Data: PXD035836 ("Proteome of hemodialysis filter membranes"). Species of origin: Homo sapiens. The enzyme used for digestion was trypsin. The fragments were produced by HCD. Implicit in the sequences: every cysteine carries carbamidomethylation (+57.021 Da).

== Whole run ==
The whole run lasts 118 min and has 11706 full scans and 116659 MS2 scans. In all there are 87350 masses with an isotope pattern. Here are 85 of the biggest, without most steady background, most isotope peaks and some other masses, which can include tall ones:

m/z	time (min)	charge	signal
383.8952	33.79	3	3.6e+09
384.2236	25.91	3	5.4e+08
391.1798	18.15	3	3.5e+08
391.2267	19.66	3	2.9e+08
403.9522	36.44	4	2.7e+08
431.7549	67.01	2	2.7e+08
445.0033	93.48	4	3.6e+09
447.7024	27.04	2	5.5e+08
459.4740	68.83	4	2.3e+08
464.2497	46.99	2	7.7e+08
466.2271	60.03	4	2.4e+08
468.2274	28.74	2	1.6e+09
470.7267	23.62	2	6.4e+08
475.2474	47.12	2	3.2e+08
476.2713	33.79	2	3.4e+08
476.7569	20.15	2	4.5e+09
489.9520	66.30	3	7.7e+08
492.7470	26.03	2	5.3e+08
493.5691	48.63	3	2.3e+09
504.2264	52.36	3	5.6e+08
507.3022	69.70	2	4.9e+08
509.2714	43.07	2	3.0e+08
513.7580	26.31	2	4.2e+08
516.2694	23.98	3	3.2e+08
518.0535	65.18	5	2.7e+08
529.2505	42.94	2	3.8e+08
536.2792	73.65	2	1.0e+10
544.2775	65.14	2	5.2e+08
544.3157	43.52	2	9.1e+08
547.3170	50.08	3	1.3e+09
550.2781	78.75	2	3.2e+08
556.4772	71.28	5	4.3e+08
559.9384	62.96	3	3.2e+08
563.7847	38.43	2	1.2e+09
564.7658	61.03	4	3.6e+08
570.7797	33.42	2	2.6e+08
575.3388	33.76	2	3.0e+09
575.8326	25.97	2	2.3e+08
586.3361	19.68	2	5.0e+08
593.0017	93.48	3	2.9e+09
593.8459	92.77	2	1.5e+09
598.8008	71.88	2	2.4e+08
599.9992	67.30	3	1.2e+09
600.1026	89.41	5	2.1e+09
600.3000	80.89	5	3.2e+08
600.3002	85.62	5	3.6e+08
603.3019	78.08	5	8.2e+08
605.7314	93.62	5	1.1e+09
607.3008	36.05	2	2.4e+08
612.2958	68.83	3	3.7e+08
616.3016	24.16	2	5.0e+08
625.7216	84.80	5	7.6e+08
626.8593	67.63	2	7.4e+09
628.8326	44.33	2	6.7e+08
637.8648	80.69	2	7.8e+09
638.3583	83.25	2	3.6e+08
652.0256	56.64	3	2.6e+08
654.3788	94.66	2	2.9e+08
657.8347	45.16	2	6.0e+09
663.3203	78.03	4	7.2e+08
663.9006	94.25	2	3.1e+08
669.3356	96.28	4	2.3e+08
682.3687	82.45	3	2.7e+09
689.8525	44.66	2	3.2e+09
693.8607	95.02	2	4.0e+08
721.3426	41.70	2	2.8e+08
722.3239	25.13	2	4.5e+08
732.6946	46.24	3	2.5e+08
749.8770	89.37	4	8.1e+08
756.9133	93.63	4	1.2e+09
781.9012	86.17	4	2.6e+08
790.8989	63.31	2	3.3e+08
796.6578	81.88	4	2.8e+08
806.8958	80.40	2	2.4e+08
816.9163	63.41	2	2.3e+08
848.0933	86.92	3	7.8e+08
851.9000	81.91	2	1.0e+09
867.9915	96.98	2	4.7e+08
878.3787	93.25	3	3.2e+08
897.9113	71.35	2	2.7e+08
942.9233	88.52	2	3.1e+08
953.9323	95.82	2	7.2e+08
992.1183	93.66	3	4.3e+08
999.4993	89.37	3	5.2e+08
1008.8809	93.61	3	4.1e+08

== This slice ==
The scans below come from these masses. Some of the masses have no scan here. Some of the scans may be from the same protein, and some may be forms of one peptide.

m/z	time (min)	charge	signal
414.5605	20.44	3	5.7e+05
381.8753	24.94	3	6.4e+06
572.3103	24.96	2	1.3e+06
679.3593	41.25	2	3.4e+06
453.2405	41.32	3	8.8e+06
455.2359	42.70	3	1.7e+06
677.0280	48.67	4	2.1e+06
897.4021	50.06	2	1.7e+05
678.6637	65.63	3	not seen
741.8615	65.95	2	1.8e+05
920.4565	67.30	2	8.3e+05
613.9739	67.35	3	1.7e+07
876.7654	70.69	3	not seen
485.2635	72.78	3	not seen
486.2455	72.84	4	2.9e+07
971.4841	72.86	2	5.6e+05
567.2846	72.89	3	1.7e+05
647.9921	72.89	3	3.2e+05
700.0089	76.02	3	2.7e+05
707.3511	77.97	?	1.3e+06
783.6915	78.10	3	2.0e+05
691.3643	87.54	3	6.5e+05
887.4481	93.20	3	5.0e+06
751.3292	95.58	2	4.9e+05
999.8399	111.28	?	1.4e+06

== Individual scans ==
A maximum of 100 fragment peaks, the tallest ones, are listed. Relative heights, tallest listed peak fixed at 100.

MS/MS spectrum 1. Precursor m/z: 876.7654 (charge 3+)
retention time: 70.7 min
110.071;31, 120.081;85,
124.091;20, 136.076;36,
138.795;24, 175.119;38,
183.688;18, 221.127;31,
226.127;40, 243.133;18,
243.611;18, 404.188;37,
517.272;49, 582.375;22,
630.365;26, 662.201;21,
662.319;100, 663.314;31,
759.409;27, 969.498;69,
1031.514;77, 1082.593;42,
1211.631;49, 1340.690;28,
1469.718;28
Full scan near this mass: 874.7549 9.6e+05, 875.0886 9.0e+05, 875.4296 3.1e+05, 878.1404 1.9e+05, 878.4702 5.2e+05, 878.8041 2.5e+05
Assignment: RIAQLEEELEEEQGNTELINDR
Estimated confidence: 99%
Protein: Myosin-9 (MYH9, P35579)
Annotated peaks: 175.119 = y1, 243.133 = internal LE, 404.188 = y3, 517.272 = y4, 582.375 = b5, 630.365 = y5, 662.319 = b11-NH3^2, 759.409 = y6, 969.498 = b8, 1031.514 = y9, 1082.593 = b9, 1211.631 = b10, 1340.690 = b11, 1469.718 = b12

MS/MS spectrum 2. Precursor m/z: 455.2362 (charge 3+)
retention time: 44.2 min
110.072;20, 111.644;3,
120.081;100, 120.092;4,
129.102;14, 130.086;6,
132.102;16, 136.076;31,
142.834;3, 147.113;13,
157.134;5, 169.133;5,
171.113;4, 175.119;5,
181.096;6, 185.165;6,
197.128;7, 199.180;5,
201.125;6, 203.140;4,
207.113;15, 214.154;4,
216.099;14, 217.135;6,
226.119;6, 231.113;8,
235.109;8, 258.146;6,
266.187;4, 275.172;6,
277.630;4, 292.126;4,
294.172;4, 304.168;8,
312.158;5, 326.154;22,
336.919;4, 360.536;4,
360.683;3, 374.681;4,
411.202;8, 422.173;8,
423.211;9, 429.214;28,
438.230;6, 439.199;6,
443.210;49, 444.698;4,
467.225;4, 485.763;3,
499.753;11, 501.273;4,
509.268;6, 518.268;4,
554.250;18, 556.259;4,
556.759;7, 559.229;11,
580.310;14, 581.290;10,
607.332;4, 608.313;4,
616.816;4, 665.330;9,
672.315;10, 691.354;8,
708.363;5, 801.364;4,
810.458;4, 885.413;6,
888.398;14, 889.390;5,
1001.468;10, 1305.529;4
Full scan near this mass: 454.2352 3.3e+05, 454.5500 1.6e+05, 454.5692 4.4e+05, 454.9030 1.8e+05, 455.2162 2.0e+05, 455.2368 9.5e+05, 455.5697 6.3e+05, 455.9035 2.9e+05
Assignment: RHEMPPHIYAI
Estimated confidence: 99%
Protein: Myosin-9 (MYH9, P35579) (or a close relative)
Annotated peaks: 110.072 = imm. H, 132.102 = y1, 136.076 = imm. Y, 203.140 = y2, 277.630 = b4^2, 294.172 = b2, 326.154 = b5^2, 374.681 = b6^2, 423.211 = b3, 443.210 = b7^2, 499.753 = b8^2, 554.250 = b4, 581.290 = b9^2, 810.458 = y7, 885.413 = b7

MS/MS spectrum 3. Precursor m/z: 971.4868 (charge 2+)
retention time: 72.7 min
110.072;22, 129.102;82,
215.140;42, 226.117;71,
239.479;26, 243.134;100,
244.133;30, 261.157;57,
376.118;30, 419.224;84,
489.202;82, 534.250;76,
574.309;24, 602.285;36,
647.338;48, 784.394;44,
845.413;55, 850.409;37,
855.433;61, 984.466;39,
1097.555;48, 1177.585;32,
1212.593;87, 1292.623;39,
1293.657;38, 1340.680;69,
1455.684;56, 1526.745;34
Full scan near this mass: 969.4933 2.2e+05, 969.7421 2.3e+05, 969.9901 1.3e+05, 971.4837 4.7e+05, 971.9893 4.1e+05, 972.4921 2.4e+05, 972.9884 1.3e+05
Assignment: LEMDLKDLEAHIDSANK
Estimated confidence: 99%
Protein: Myosin-9 (MYH9, P35579)
Annotated peaks: 110.072 = imm. H, 129.102 = y1-H2O, 215.140 = a2, 243.134 = b2, 244.133 = y2-NH3, 261.157 = y2, 376.118 = internal EMD, 419.224 = y4, 489.202 = b4, 534.250 = y5, 602.285 = b5, 647.338 = y6, 784.394 = y7, 845.413 = b7, 850.409 = y15^2, 855.433 = y8, 984.466 = y9, 1097.555 = y10, 1212.593 = y11, 1340.680 = y12

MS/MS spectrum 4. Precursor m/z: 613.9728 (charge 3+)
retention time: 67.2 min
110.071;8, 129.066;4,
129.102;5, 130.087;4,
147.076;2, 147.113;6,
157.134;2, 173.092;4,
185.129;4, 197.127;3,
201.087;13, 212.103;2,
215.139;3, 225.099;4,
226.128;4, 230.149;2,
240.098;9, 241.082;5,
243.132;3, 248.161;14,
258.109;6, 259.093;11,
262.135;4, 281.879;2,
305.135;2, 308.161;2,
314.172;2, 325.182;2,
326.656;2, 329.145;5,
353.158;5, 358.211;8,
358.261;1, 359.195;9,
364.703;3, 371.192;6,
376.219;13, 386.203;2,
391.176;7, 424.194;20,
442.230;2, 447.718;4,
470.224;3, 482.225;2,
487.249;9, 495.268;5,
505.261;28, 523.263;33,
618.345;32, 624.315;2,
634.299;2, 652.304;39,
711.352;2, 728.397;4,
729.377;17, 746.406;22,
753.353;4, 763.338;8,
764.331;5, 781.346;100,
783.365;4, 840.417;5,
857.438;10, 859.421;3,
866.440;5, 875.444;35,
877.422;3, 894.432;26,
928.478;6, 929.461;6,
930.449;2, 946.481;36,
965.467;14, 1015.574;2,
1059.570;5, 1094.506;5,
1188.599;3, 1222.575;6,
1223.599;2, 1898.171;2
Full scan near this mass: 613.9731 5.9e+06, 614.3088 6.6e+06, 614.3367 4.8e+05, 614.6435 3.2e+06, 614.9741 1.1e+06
Assignment: HSQAVEELAEQLEQTK
Estimated confidence: 99%
Protein: Myosin-9 (MYH9, P35579)
Annotated peaks: 110.071 = imm. H, 129.102 = y1-H2O, 130.087 = y1-NH3, 147.113 = y1, 157.134 = internal LA-CO, 173.092 = internal AE-CO, 185.129 = internal LA, 201.087 = internal AE, 215.139 = internal EL-CO, 225.099 = b2, 230.149 = y2-H2O, 240.098 = internal EQ-H2O, 241.082 = internal EE-H2O, 243.132 = internal EL, 248.161 = y2, 258.109 = internal EQ, 259.093 = internal EE, 262.135 = b5^2, 314.172 = internal ELA, 326.656 = b6^2, 329.145 = internal AEQ, 353.158 = b3, 358.211 = y3-H2O, 359.195 = y3-NH3, 364.703 = y6-H2O^2, 371.192 = internal EQL, 376.219 = y3, 386.203 = internal SQAV, 391.176 = b7^2, 424.194 = b4, 442.230 = internal LAEQ, 447.718 = b8^2, 487.249 = y4-H2O, 495.268 = a5, 505.261 = y4, 523.263 = b5, 618.345 = y5, 634.299 = b6-H2O, 652.304 = b6, 728.397 = y6-H2O, 729.377 = y6-NH3, 746.406 = y6, 753.353 = a7, 763.338 = b7-H2O, 781.346 = b7, 857.438 = y7-H2O, 866.440 = a8, 875.444 = y7, 894.432 = b8, 928.478 = y8-H2O, 929.461 = y8-NH3, 946.481 = y8, 965.467 = b9, 1059.570 = y9, 1094.506 = b10, 1188.599 = y10, 1222.575 = b11

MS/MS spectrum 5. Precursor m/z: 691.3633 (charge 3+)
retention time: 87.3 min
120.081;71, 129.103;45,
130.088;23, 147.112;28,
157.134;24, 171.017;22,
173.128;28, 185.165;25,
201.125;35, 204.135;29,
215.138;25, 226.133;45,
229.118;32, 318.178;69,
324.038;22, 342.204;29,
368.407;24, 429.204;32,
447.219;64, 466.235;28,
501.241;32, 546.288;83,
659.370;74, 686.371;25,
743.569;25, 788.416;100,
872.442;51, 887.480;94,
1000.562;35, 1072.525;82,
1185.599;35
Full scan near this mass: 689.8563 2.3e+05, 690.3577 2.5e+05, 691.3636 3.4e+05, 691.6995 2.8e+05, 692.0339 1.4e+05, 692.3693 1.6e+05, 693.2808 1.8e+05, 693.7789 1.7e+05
Assignment: SLKEEVGEEAIVELVENGK
Estimated confidence: 99%
Protein: Myosin-9 (MYH9, P35579)
Annotated peaks: 129.103 = y1-H2O, 130.088 = y1-NH3, 147.112 = y1, 173.128 = a2, 201.125 = b2, 204.135 = y2, 229.118 = internal EV, 318.178 = y3, 342.204 = internal IVE, 429.204 = y4-H2O, 447.219 = y4, 501.241 = b9^2, 546.288 = y5, 659.370 = y6, 686.371 = b6, 788.416 = y7, 872.442 = b8, 887.480 = y8, 1000.562 = y9, 1072.525 = b10, 1185.599 = b11

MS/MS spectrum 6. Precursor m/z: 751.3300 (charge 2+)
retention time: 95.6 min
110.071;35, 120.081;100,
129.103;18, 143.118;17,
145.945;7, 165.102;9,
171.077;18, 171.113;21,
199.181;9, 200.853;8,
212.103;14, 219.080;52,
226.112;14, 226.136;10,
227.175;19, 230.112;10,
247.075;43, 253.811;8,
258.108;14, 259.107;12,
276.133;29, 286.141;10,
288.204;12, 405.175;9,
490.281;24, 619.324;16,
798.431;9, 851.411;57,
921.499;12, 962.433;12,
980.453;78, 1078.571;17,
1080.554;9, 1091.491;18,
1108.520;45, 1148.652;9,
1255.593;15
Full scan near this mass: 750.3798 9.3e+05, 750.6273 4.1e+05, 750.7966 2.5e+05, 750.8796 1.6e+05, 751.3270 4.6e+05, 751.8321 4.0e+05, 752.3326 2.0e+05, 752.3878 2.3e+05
Assignment: DMFQETMEAMRI
Estimated confidence: 99%
Protein: Myosin-9 (MYH9, P35579)
Annotated peaks: 120.081 = imm. F, 219.080 = a2, 230.112 = internal QE-CO, 247.075 = b2, 258.108 = internal QE, 276.133 = internal FQ, 288.204 = y2, 405.175 = internal FQE, 490.281 = y4, 619.324 = y5, 851.411 = y7, 980.453 = y8, 1091.491 = y9-NH3, 1108.520 = y9, 1255.593 = y10

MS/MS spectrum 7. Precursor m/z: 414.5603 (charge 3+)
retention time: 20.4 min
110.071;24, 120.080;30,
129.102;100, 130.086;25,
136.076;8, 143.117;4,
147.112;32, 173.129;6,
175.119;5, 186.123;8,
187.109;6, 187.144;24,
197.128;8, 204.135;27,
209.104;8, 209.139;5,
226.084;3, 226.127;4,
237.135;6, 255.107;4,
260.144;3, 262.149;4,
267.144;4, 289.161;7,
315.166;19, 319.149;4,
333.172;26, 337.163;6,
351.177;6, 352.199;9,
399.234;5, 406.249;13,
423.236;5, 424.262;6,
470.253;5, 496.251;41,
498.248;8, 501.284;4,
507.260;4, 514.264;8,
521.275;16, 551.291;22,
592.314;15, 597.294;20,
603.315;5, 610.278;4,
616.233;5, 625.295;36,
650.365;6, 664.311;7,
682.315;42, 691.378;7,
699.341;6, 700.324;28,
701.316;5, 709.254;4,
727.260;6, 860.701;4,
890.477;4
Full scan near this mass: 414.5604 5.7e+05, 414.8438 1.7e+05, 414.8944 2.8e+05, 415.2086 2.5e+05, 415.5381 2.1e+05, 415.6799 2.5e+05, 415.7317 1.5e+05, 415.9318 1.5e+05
Assignment: TLHAQVADMKK
Estimated confidence: 99%
Protein: Myosin-9 (MYH9, P35579)
Annotated peaks: 110.071 = imm. H, 129.102 = y1-H2O, 130.086 = y1-NH3, 147.112 = y1, 187.144 = a2, 197.128 = b2-H2O, 267.144 = b5-H2O^2, 337.163 = internal HAQ, 352.199 = b3, 406.249 = y3, 423.236 = b4, 514.264 = y9^2, 521.275 = y4, 551.291 = b5, 592.314 = y5, 650.365 = b6, 691.378 = y6, 890.477 = y8

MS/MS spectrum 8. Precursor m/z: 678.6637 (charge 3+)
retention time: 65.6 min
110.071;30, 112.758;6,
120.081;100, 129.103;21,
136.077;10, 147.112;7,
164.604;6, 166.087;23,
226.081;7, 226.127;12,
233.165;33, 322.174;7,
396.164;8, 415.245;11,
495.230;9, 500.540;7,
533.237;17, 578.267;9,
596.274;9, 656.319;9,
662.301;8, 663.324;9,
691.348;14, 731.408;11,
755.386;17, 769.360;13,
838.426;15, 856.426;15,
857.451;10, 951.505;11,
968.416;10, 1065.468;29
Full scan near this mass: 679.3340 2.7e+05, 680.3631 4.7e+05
Assignment: FLSNGHVTIPGQQDKDMF
Estimated confidence: 90%
Protein: Myosin-9 (MYH9, P35579)
Annotated peaks: 110.071 = imm. H, 120.081 = imm. F, 166.087 = y1, 233.165 = a2, 396.164 = internal SNGH, 533.237 = y9^2, 656.319 = b6, 755.386 = b7, 838.426 = b8-H2O, 856.426 = b8, 951.505 = b9-H2O, 968.416 = y8, 1065.468 = y9

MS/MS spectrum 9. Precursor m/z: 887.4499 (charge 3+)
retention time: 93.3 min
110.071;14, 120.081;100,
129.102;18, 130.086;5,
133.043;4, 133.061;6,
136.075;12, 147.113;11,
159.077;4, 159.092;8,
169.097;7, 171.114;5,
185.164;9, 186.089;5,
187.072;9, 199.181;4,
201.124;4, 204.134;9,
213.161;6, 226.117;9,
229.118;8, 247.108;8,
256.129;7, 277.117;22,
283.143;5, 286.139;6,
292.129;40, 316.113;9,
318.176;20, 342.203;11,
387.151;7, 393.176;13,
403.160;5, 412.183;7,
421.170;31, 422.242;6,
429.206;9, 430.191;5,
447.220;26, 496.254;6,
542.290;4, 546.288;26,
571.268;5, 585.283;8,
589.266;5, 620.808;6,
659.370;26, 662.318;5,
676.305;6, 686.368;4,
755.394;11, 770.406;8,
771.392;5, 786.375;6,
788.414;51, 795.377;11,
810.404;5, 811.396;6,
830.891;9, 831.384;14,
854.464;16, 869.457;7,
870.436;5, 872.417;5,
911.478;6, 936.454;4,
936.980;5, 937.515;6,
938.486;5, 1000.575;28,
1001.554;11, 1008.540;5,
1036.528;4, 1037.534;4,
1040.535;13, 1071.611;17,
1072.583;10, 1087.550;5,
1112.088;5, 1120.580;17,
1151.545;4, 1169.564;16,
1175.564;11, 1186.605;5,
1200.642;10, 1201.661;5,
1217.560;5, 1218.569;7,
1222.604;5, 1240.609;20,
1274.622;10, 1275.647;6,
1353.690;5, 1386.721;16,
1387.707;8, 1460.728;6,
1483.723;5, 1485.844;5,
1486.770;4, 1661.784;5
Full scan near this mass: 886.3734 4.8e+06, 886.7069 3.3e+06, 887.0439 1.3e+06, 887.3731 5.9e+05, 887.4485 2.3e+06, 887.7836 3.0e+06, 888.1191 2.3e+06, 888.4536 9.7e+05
Relative to scan 5, the neutral mass is about 588.26 Da heavier. The peaks in common include scan 5's y1, y2, y3, y4, y5, y6, y7 and y9. Moved by the same mass, divided by the ion's charge: that scan's b6 to 1274.622 (b12 here), b9^2 to 795.377 (b15^2 here).
Assignment: SGFEPASLKEEVGEEAIVELVENGK
Estimated confidence: 99%
Protein: Myosin-9 (MYH9, P35579)
Annotated peaks: 120.081 = imm. F, 129.102 = y1-H2O, 130.086 = y1-NH3, 147.113 = y1, 159.077 = internal AS, 169.097 = internal PA, 185.164 = internal IV-CO, 187.072 = internal GE, 201.124 = internal SL, 204.134 = y2, 213.161 = internal IV, 229.118 = internal EV, 256.129 = internal PAS, 277.117 = internal FE, 286.139 = internal EVG, 292.129 = b3, 316.113 = internal GEE, 318.176 = y3, 342.203 = internal IVE, 387.151 = internal GEEA, 393.176 = a4, 403.160 = b4-H2O, 421.170 = b4, 429.206 = y4-H2O, 430.191 = y4-NH3, 447.220 = y4, 546.288 = y5, 589.266 = b6, 659.370 = y6, 676.305 = b7, 770.406 = y7-H2O, 771.392 = y7-NH3, 786.375 = b15-H2O^2, 788.414 = y7, 795.377 = b15^2, 830.891 = b16^2, 869.457 = y8-H2O, 936.980 = b18^2, 1000.575 = y9, 1036.528 = y19^2, 1071.611 = y10, 1112.088 = y21-NH3^2, 1120.580 = y21^2, 1175.564 = b11, 1200.642 = y11, 1274.622 = b12, 1386.721 = y13

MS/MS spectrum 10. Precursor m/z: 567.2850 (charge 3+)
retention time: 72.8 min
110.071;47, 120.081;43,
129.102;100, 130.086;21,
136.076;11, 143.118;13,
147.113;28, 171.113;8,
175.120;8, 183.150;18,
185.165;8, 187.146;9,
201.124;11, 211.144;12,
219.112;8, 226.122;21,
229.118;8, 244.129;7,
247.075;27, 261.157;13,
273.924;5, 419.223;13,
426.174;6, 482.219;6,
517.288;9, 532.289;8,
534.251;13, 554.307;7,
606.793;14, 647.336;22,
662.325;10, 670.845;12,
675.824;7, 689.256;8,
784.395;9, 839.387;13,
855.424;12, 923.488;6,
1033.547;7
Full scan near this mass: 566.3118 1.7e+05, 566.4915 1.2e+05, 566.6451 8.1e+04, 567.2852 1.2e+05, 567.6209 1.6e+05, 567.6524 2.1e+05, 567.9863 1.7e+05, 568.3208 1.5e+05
Compared with scan 3, the neutral mass is about 242.13 Da lighter. The two peak together, so the shorter may have broken off the longer in the ion source. The peaks in common include that scan's y2, y4, y5, y6, y7 and y8. Moved by the same mass: that scan's b4 to 247.075 (b2 here).
Assignment: MDLKDLEAHIDSANK
Estimated confidence: 99%
Protein: Myosin-9 (MYH9, P35579)
Annotated peaks: 110.071 = imm. H, 129.102 = y1-H2O, 130.086 = y1-NH3, 147.113 = y1, 201.124 = internal DL-CO, 229.118 = internal DL, 244.129 = y2-NH3, 247.075 = b2, 261.157 = y2, 419.223 = y4, 534.251 = y5, 606.793 = y11^2, 647.336 = y6, 662.325 = y12-NH3^2, 670.845 = y12^2, 675.824 = b12-H2O^2, 784.395 = y7, 855.424 = y8

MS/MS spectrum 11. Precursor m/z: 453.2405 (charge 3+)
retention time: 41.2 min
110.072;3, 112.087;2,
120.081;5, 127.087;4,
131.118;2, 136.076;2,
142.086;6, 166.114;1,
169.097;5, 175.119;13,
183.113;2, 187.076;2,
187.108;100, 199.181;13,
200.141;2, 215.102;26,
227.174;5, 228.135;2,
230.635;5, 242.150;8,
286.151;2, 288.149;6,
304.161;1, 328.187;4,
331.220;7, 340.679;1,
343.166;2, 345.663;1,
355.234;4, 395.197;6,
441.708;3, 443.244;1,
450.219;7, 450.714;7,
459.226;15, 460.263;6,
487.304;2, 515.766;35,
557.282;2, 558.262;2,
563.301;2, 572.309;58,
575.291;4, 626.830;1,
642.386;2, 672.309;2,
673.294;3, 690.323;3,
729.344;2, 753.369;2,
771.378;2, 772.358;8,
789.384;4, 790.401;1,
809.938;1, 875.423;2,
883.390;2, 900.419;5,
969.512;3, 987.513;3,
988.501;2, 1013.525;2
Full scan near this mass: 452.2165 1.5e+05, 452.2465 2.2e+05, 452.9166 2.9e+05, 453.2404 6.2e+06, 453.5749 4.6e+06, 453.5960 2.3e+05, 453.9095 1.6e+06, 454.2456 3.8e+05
Assignment: DVLLQVDDERR
Estimated confidence: 99%
Protein: Myosin-9 (MYH9, P35579)
Annotated peaks: 112.087 = imm. R-NH3, 166.114 = y2^2, 175.119 = y1, 187.108 = a2, 199.181 = internal LL-CO, 200.141 = internal QV-CO, 215.102 = b2, 227.174 = internal LL, 228.135 = internal QV, 230.635 = y3^2, 242.150 = internal LQ, 286.151 = internal ER, 288.149 = y4^2, 328.187 = b3, 331.220 = y2, 345.663 = y5^2, 355.234 = internal LLQ, 395.197 = y6^2, 450.219 = y7-H2O^2, 450.714 = y7-NH3^2, 459.226 = y7^2, 460.263 = y3, 515.766 = y8^2, 557.282 = y4-H2O, 558.262 = y4-NH3, 563.301 = y9-H2O^2, 572.309 = y9^2, 575.291 = y4, 672.309 = y5-H2O, 673.294 = y5-NH3, 690.323 = y5, 771.378 = y6-H2O, 772.358 = y6-NH3, 789.384 = y6, 900.419 = y7-NH3

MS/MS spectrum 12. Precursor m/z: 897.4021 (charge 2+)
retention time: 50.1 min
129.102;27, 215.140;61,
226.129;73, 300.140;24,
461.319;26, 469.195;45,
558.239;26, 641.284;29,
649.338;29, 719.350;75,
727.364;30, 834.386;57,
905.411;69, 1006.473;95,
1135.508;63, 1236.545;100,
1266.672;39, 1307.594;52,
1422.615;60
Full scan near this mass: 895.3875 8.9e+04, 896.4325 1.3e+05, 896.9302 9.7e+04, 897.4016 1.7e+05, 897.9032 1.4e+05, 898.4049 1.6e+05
Assignment: ELEDATETADAMNREV
Estimated confidence: 99%
Protein: Myosin-9 (MYH9, P35579)
Annotated peaks: 215.140 = a2, 469.195 = b4-H2O, 558.239 = b5, 641.284 = b6-H2O, 719.350 = y6, 834.386 = y7, 905.411 = y8, 1006.473 = y9, 1135.508 = y10, 1236.545 = y11, 1307.594 = y12, 1422.615 = y13

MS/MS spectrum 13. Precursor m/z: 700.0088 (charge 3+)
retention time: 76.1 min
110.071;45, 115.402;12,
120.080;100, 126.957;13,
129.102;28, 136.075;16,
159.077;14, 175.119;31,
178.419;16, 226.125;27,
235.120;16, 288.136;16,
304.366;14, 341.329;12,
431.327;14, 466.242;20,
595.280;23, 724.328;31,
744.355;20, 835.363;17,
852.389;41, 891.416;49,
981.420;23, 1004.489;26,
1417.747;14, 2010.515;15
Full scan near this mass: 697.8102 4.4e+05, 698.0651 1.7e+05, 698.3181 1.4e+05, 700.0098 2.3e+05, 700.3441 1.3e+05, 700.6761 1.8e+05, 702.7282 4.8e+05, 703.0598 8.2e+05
Assignment: LFNHTMFILEQEEYQR
Estimated confidence: 99%
Protein: Myosin-9 (MYH9, P35579) (or a close relative)
Annotated peaks: 110.071 = imm. H, 120.080 = imm. F, 136.075 = imm. Y, 175.119 = y1, 466.242 = y3, 595.280 = y4, 724.328 = y5, 744.355 = b6, 835.363 = y6-NH3, 852.389 = y6, 891.416 = b7, 981.420 = y7, 1004.489 = b8

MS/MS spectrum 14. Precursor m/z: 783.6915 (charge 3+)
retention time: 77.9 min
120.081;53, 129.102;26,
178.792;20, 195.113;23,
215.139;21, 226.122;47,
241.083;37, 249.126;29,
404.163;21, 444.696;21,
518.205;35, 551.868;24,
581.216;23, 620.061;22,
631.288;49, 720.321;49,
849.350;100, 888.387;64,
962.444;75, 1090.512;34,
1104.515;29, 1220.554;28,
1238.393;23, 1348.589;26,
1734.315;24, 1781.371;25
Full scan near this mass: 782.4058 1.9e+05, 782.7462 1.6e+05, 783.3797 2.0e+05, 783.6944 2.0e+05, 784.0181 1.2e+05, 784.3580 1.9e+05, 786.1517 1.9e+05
Assignment: M[Oxidation]QQNIQELEEQLEEEESAR
Estimated confidence: 99%
Protein: Myosin-9 (MYH9, P35579)
Annotated peaks: 404.163 = b3, 518.205 = b4, 631.288 = b5, 720.321 = y6, 849.350 = y7, 888.387 = b7, 962.444 = y8, 1090.512 = y9, 1348.589 = y11

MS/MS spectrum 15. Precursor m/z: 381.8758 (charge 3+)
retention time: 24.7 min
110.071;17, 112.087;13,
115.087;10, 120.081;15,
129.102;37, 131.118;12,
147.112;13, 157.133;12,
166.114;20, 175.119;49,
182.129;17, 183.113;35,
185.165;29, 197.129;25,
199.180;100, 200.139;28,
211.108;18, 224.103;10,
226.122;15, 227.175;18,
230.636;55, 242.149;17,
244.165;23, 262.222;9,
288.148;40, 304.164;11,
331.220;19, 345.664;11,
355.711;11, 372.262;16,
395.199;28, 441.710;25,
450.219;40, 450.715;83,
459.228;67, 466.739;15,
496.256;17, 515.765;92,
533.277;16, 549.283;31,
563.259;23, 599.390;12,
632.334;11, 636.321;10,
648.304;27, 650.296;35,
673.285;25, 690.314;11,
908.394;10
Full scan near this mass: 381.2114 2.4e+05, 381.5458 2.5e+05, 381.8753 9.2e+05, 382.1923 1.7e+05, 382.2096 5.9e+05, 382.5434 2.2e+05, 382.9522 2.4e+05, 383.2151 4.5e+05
Against scan 11, the neutral mass is about 214.09 Da lighter. Shared peaks include that scan's y2^2, y3^2, y4^2, y5, y5^2, y6^2, y7^2 and y8^2.
Assignment: LLQVDDERR
Estimated confidence: 99%
Protein: Myosin-9 (MYH9, P35579)
Annotated peaks: 112.087 = imm. R-NH3, 166.114 = y2^2, 175.119 = y1, 199.180 = a2, 227.175 = b2, 230.636 = y3^2, 242.149 = internal LQ, 288.148 = y4^2, 331.220 = y2, 345.664 = y5^2, 395.199 = y6^2, 450.219 = y7-H2O^2, 450.715 = y7-NH3^2, 459.228 = y7^2, 515.765 = y8^2, 673.285 = y5-NH3, 690.314 = y5

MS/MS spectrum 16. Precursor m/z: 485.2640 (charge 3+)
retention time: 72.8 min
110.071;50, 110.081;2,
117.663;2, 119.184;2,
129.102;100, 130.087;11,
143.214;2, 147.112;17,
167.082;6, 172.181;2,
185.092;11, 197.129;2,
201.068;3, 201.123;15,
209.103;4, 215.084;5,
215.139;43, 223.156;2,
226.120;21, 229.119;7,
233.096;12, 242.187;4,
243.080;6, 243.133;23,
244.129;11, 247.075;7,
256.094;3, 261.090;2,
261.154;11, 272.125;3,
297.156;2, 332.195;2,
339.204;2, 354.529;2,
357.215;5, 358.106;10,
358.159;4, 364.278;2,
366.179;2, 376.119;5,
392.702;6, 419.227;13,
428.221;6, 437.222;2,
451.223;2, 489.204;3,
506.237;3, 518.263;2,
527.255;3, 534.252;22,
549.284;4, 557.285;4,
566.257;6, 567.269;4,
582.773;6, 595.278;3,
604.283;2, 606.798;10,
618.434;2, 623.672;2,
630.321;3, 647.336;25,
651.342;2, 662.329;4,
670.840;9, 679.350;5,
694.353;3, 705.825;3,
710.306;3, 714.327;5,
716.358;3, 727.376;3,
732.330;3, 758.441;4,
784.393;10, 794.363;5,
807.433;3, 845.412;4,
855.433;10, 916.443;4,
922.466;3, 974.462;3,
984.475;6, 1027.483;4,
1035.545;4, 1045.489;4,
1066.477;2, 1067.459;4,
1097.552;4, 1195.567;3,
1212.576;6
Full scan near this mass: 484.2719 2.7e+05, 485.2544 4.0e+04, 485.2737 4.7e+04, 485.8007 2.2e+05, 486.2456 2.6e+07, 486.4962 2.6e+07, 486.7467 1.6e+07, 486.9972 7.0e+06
Against scan 10, this peptide measures about 246.06 Da lighter. Shared peaks include that scan's y2, y4, y5, y6, y7, y8, y11^2 and y12^2.
Assignment: LKDLEAHIDSANK
Estimated confidence: 90%
Protein: Myosin-9 (MYH9, P35579)
Annotated peaks: 110.071 = imm. H, 129.102 = y1-H2O, 130.087 = y1-NH3, 147.112 = y1, 242.187 = b2, 244.129 = y2-NH3, 261.154 = y2, 332.195 = y3, 339.204 = b3-H2O, 357.215 = b3, 358.159 = internal DLE, 366.179 = internal HID, 392.702 = y7^2, 419.227 = y4, 428.221 = y8^2, 534.252 = y5, 549.284 = y10^2, 606.798 = y11^2, 630.321 = y6-NH3, 647.336 = y6, 662.329 = y12-NH3^2, 670.840 = y12^2, 784.393 = y7, 807.433 = b7, 855.433 = y8, 984.475 = y9, 1035.545 = b9, 1097.552 = y10, 1195.567 = y11-NH3, 1212.576 = y11

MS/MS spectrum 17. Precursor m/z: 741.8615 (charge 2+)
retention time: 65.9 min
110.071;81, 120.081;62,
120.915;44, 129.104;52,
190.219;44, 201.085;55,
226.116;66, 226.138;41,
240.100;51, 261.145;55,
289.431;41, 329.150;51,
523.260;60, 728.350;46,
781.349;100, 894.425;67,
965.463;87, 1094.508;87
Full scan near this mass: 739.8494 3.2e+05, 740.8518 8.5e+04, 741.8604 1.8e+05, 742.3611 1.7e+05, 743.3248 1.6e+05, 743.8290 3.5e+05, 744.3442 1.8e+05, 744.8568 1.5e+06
Relative to scan 4, this peptide measures about 357.19 Da lighter. Shared peaks include scan 4's b5, b7, b8, b9 and b10.
Assignment: HSQAVEELAEQLE
Estimated confidence: 99%
Protein: Myosin-9 (MYH9, P35579)
Annotated peaks: 110.071 = imm. H, 201.085 = internal AE, 261.145 = y2, 523.260 = b5, 781.349 = b7, 894.425 = b8, 965.463 = b9, 1094.508 = b10

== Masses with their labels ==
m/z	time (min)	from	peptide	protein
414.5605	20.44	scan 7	TLHAQVADMKK	MYH9
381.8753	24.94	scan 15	LLQVDDERR	MYH9
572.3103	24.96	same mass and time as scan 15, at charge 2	LLQVDDERR	MYH9
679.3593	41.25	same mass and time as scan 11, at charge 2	DVLLQVDDERR	MYH9
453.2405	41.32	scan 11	DVLLQVDDERR	MYH9
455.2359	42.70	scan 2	RHEMPPHIYAI	MYH9 (or a close relative)
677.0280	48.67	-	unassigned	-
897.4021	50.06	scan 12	ELEDATETADAMNREV	MYH9
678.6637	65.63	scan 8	FLSNGHVTIPGQQDKDMF	MYH9
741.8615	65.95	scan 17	HSQAVEELAEQLE	MYH9
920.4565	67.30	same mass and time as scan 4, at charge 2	HSQAVEELAEQLEQTK	MYH9
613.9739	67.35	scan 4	HSQAVEELAEQLEQTK	MYH9
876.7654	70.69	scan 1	RIAQLEEELEEEQGNTELINDR	MYH9
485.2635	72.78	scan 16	LKDLEAHIDSANK	MYH9
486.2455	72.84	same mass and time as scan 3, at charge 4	LEMDLKDLEAHIDSANK	MYH9
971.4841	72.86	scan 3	LEMDLKDLEAHIDSANK	MYH9
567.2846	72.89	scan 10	MDLKDLEAHIDSANK	MYH9
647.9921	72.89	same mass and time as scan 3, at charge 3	LEMDLKDLEAHIDSANK	MYH9
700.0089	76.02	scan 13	LFNHTMFILEQEEYQR	MYH9 (or a close relative)
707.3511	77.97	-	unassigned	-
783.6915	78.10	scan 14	M[Oxidation]QQNIQELEEQLEEEESAR	MYH9
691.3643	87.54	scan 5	SLKEEVGEEAIVELVENGK	MYH9
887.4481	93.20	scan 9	SGFEPASLKEEVGEEAIVELVENGK	MYH9
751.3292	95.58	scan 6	DMFQETMEAMRI	MYH9
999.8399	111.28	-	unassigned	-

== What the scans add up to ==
- Scans 1, 2, 3, 4, 5, 6, 7, 8, 9, 10, 11, 12, 13, 14, 15, 16 and 17: 17 peptides of Myosin-9 (MYH9, P35579). These scans cover residues 39-63, 143-153, 302-328, 479-494, 941-959, 1194-1209, 1361-1371, 1615-1631, 1730-1751, 1846-1856 and 1899-1914 of its 1960 residues. 2 of the peptides could also come from a close relative.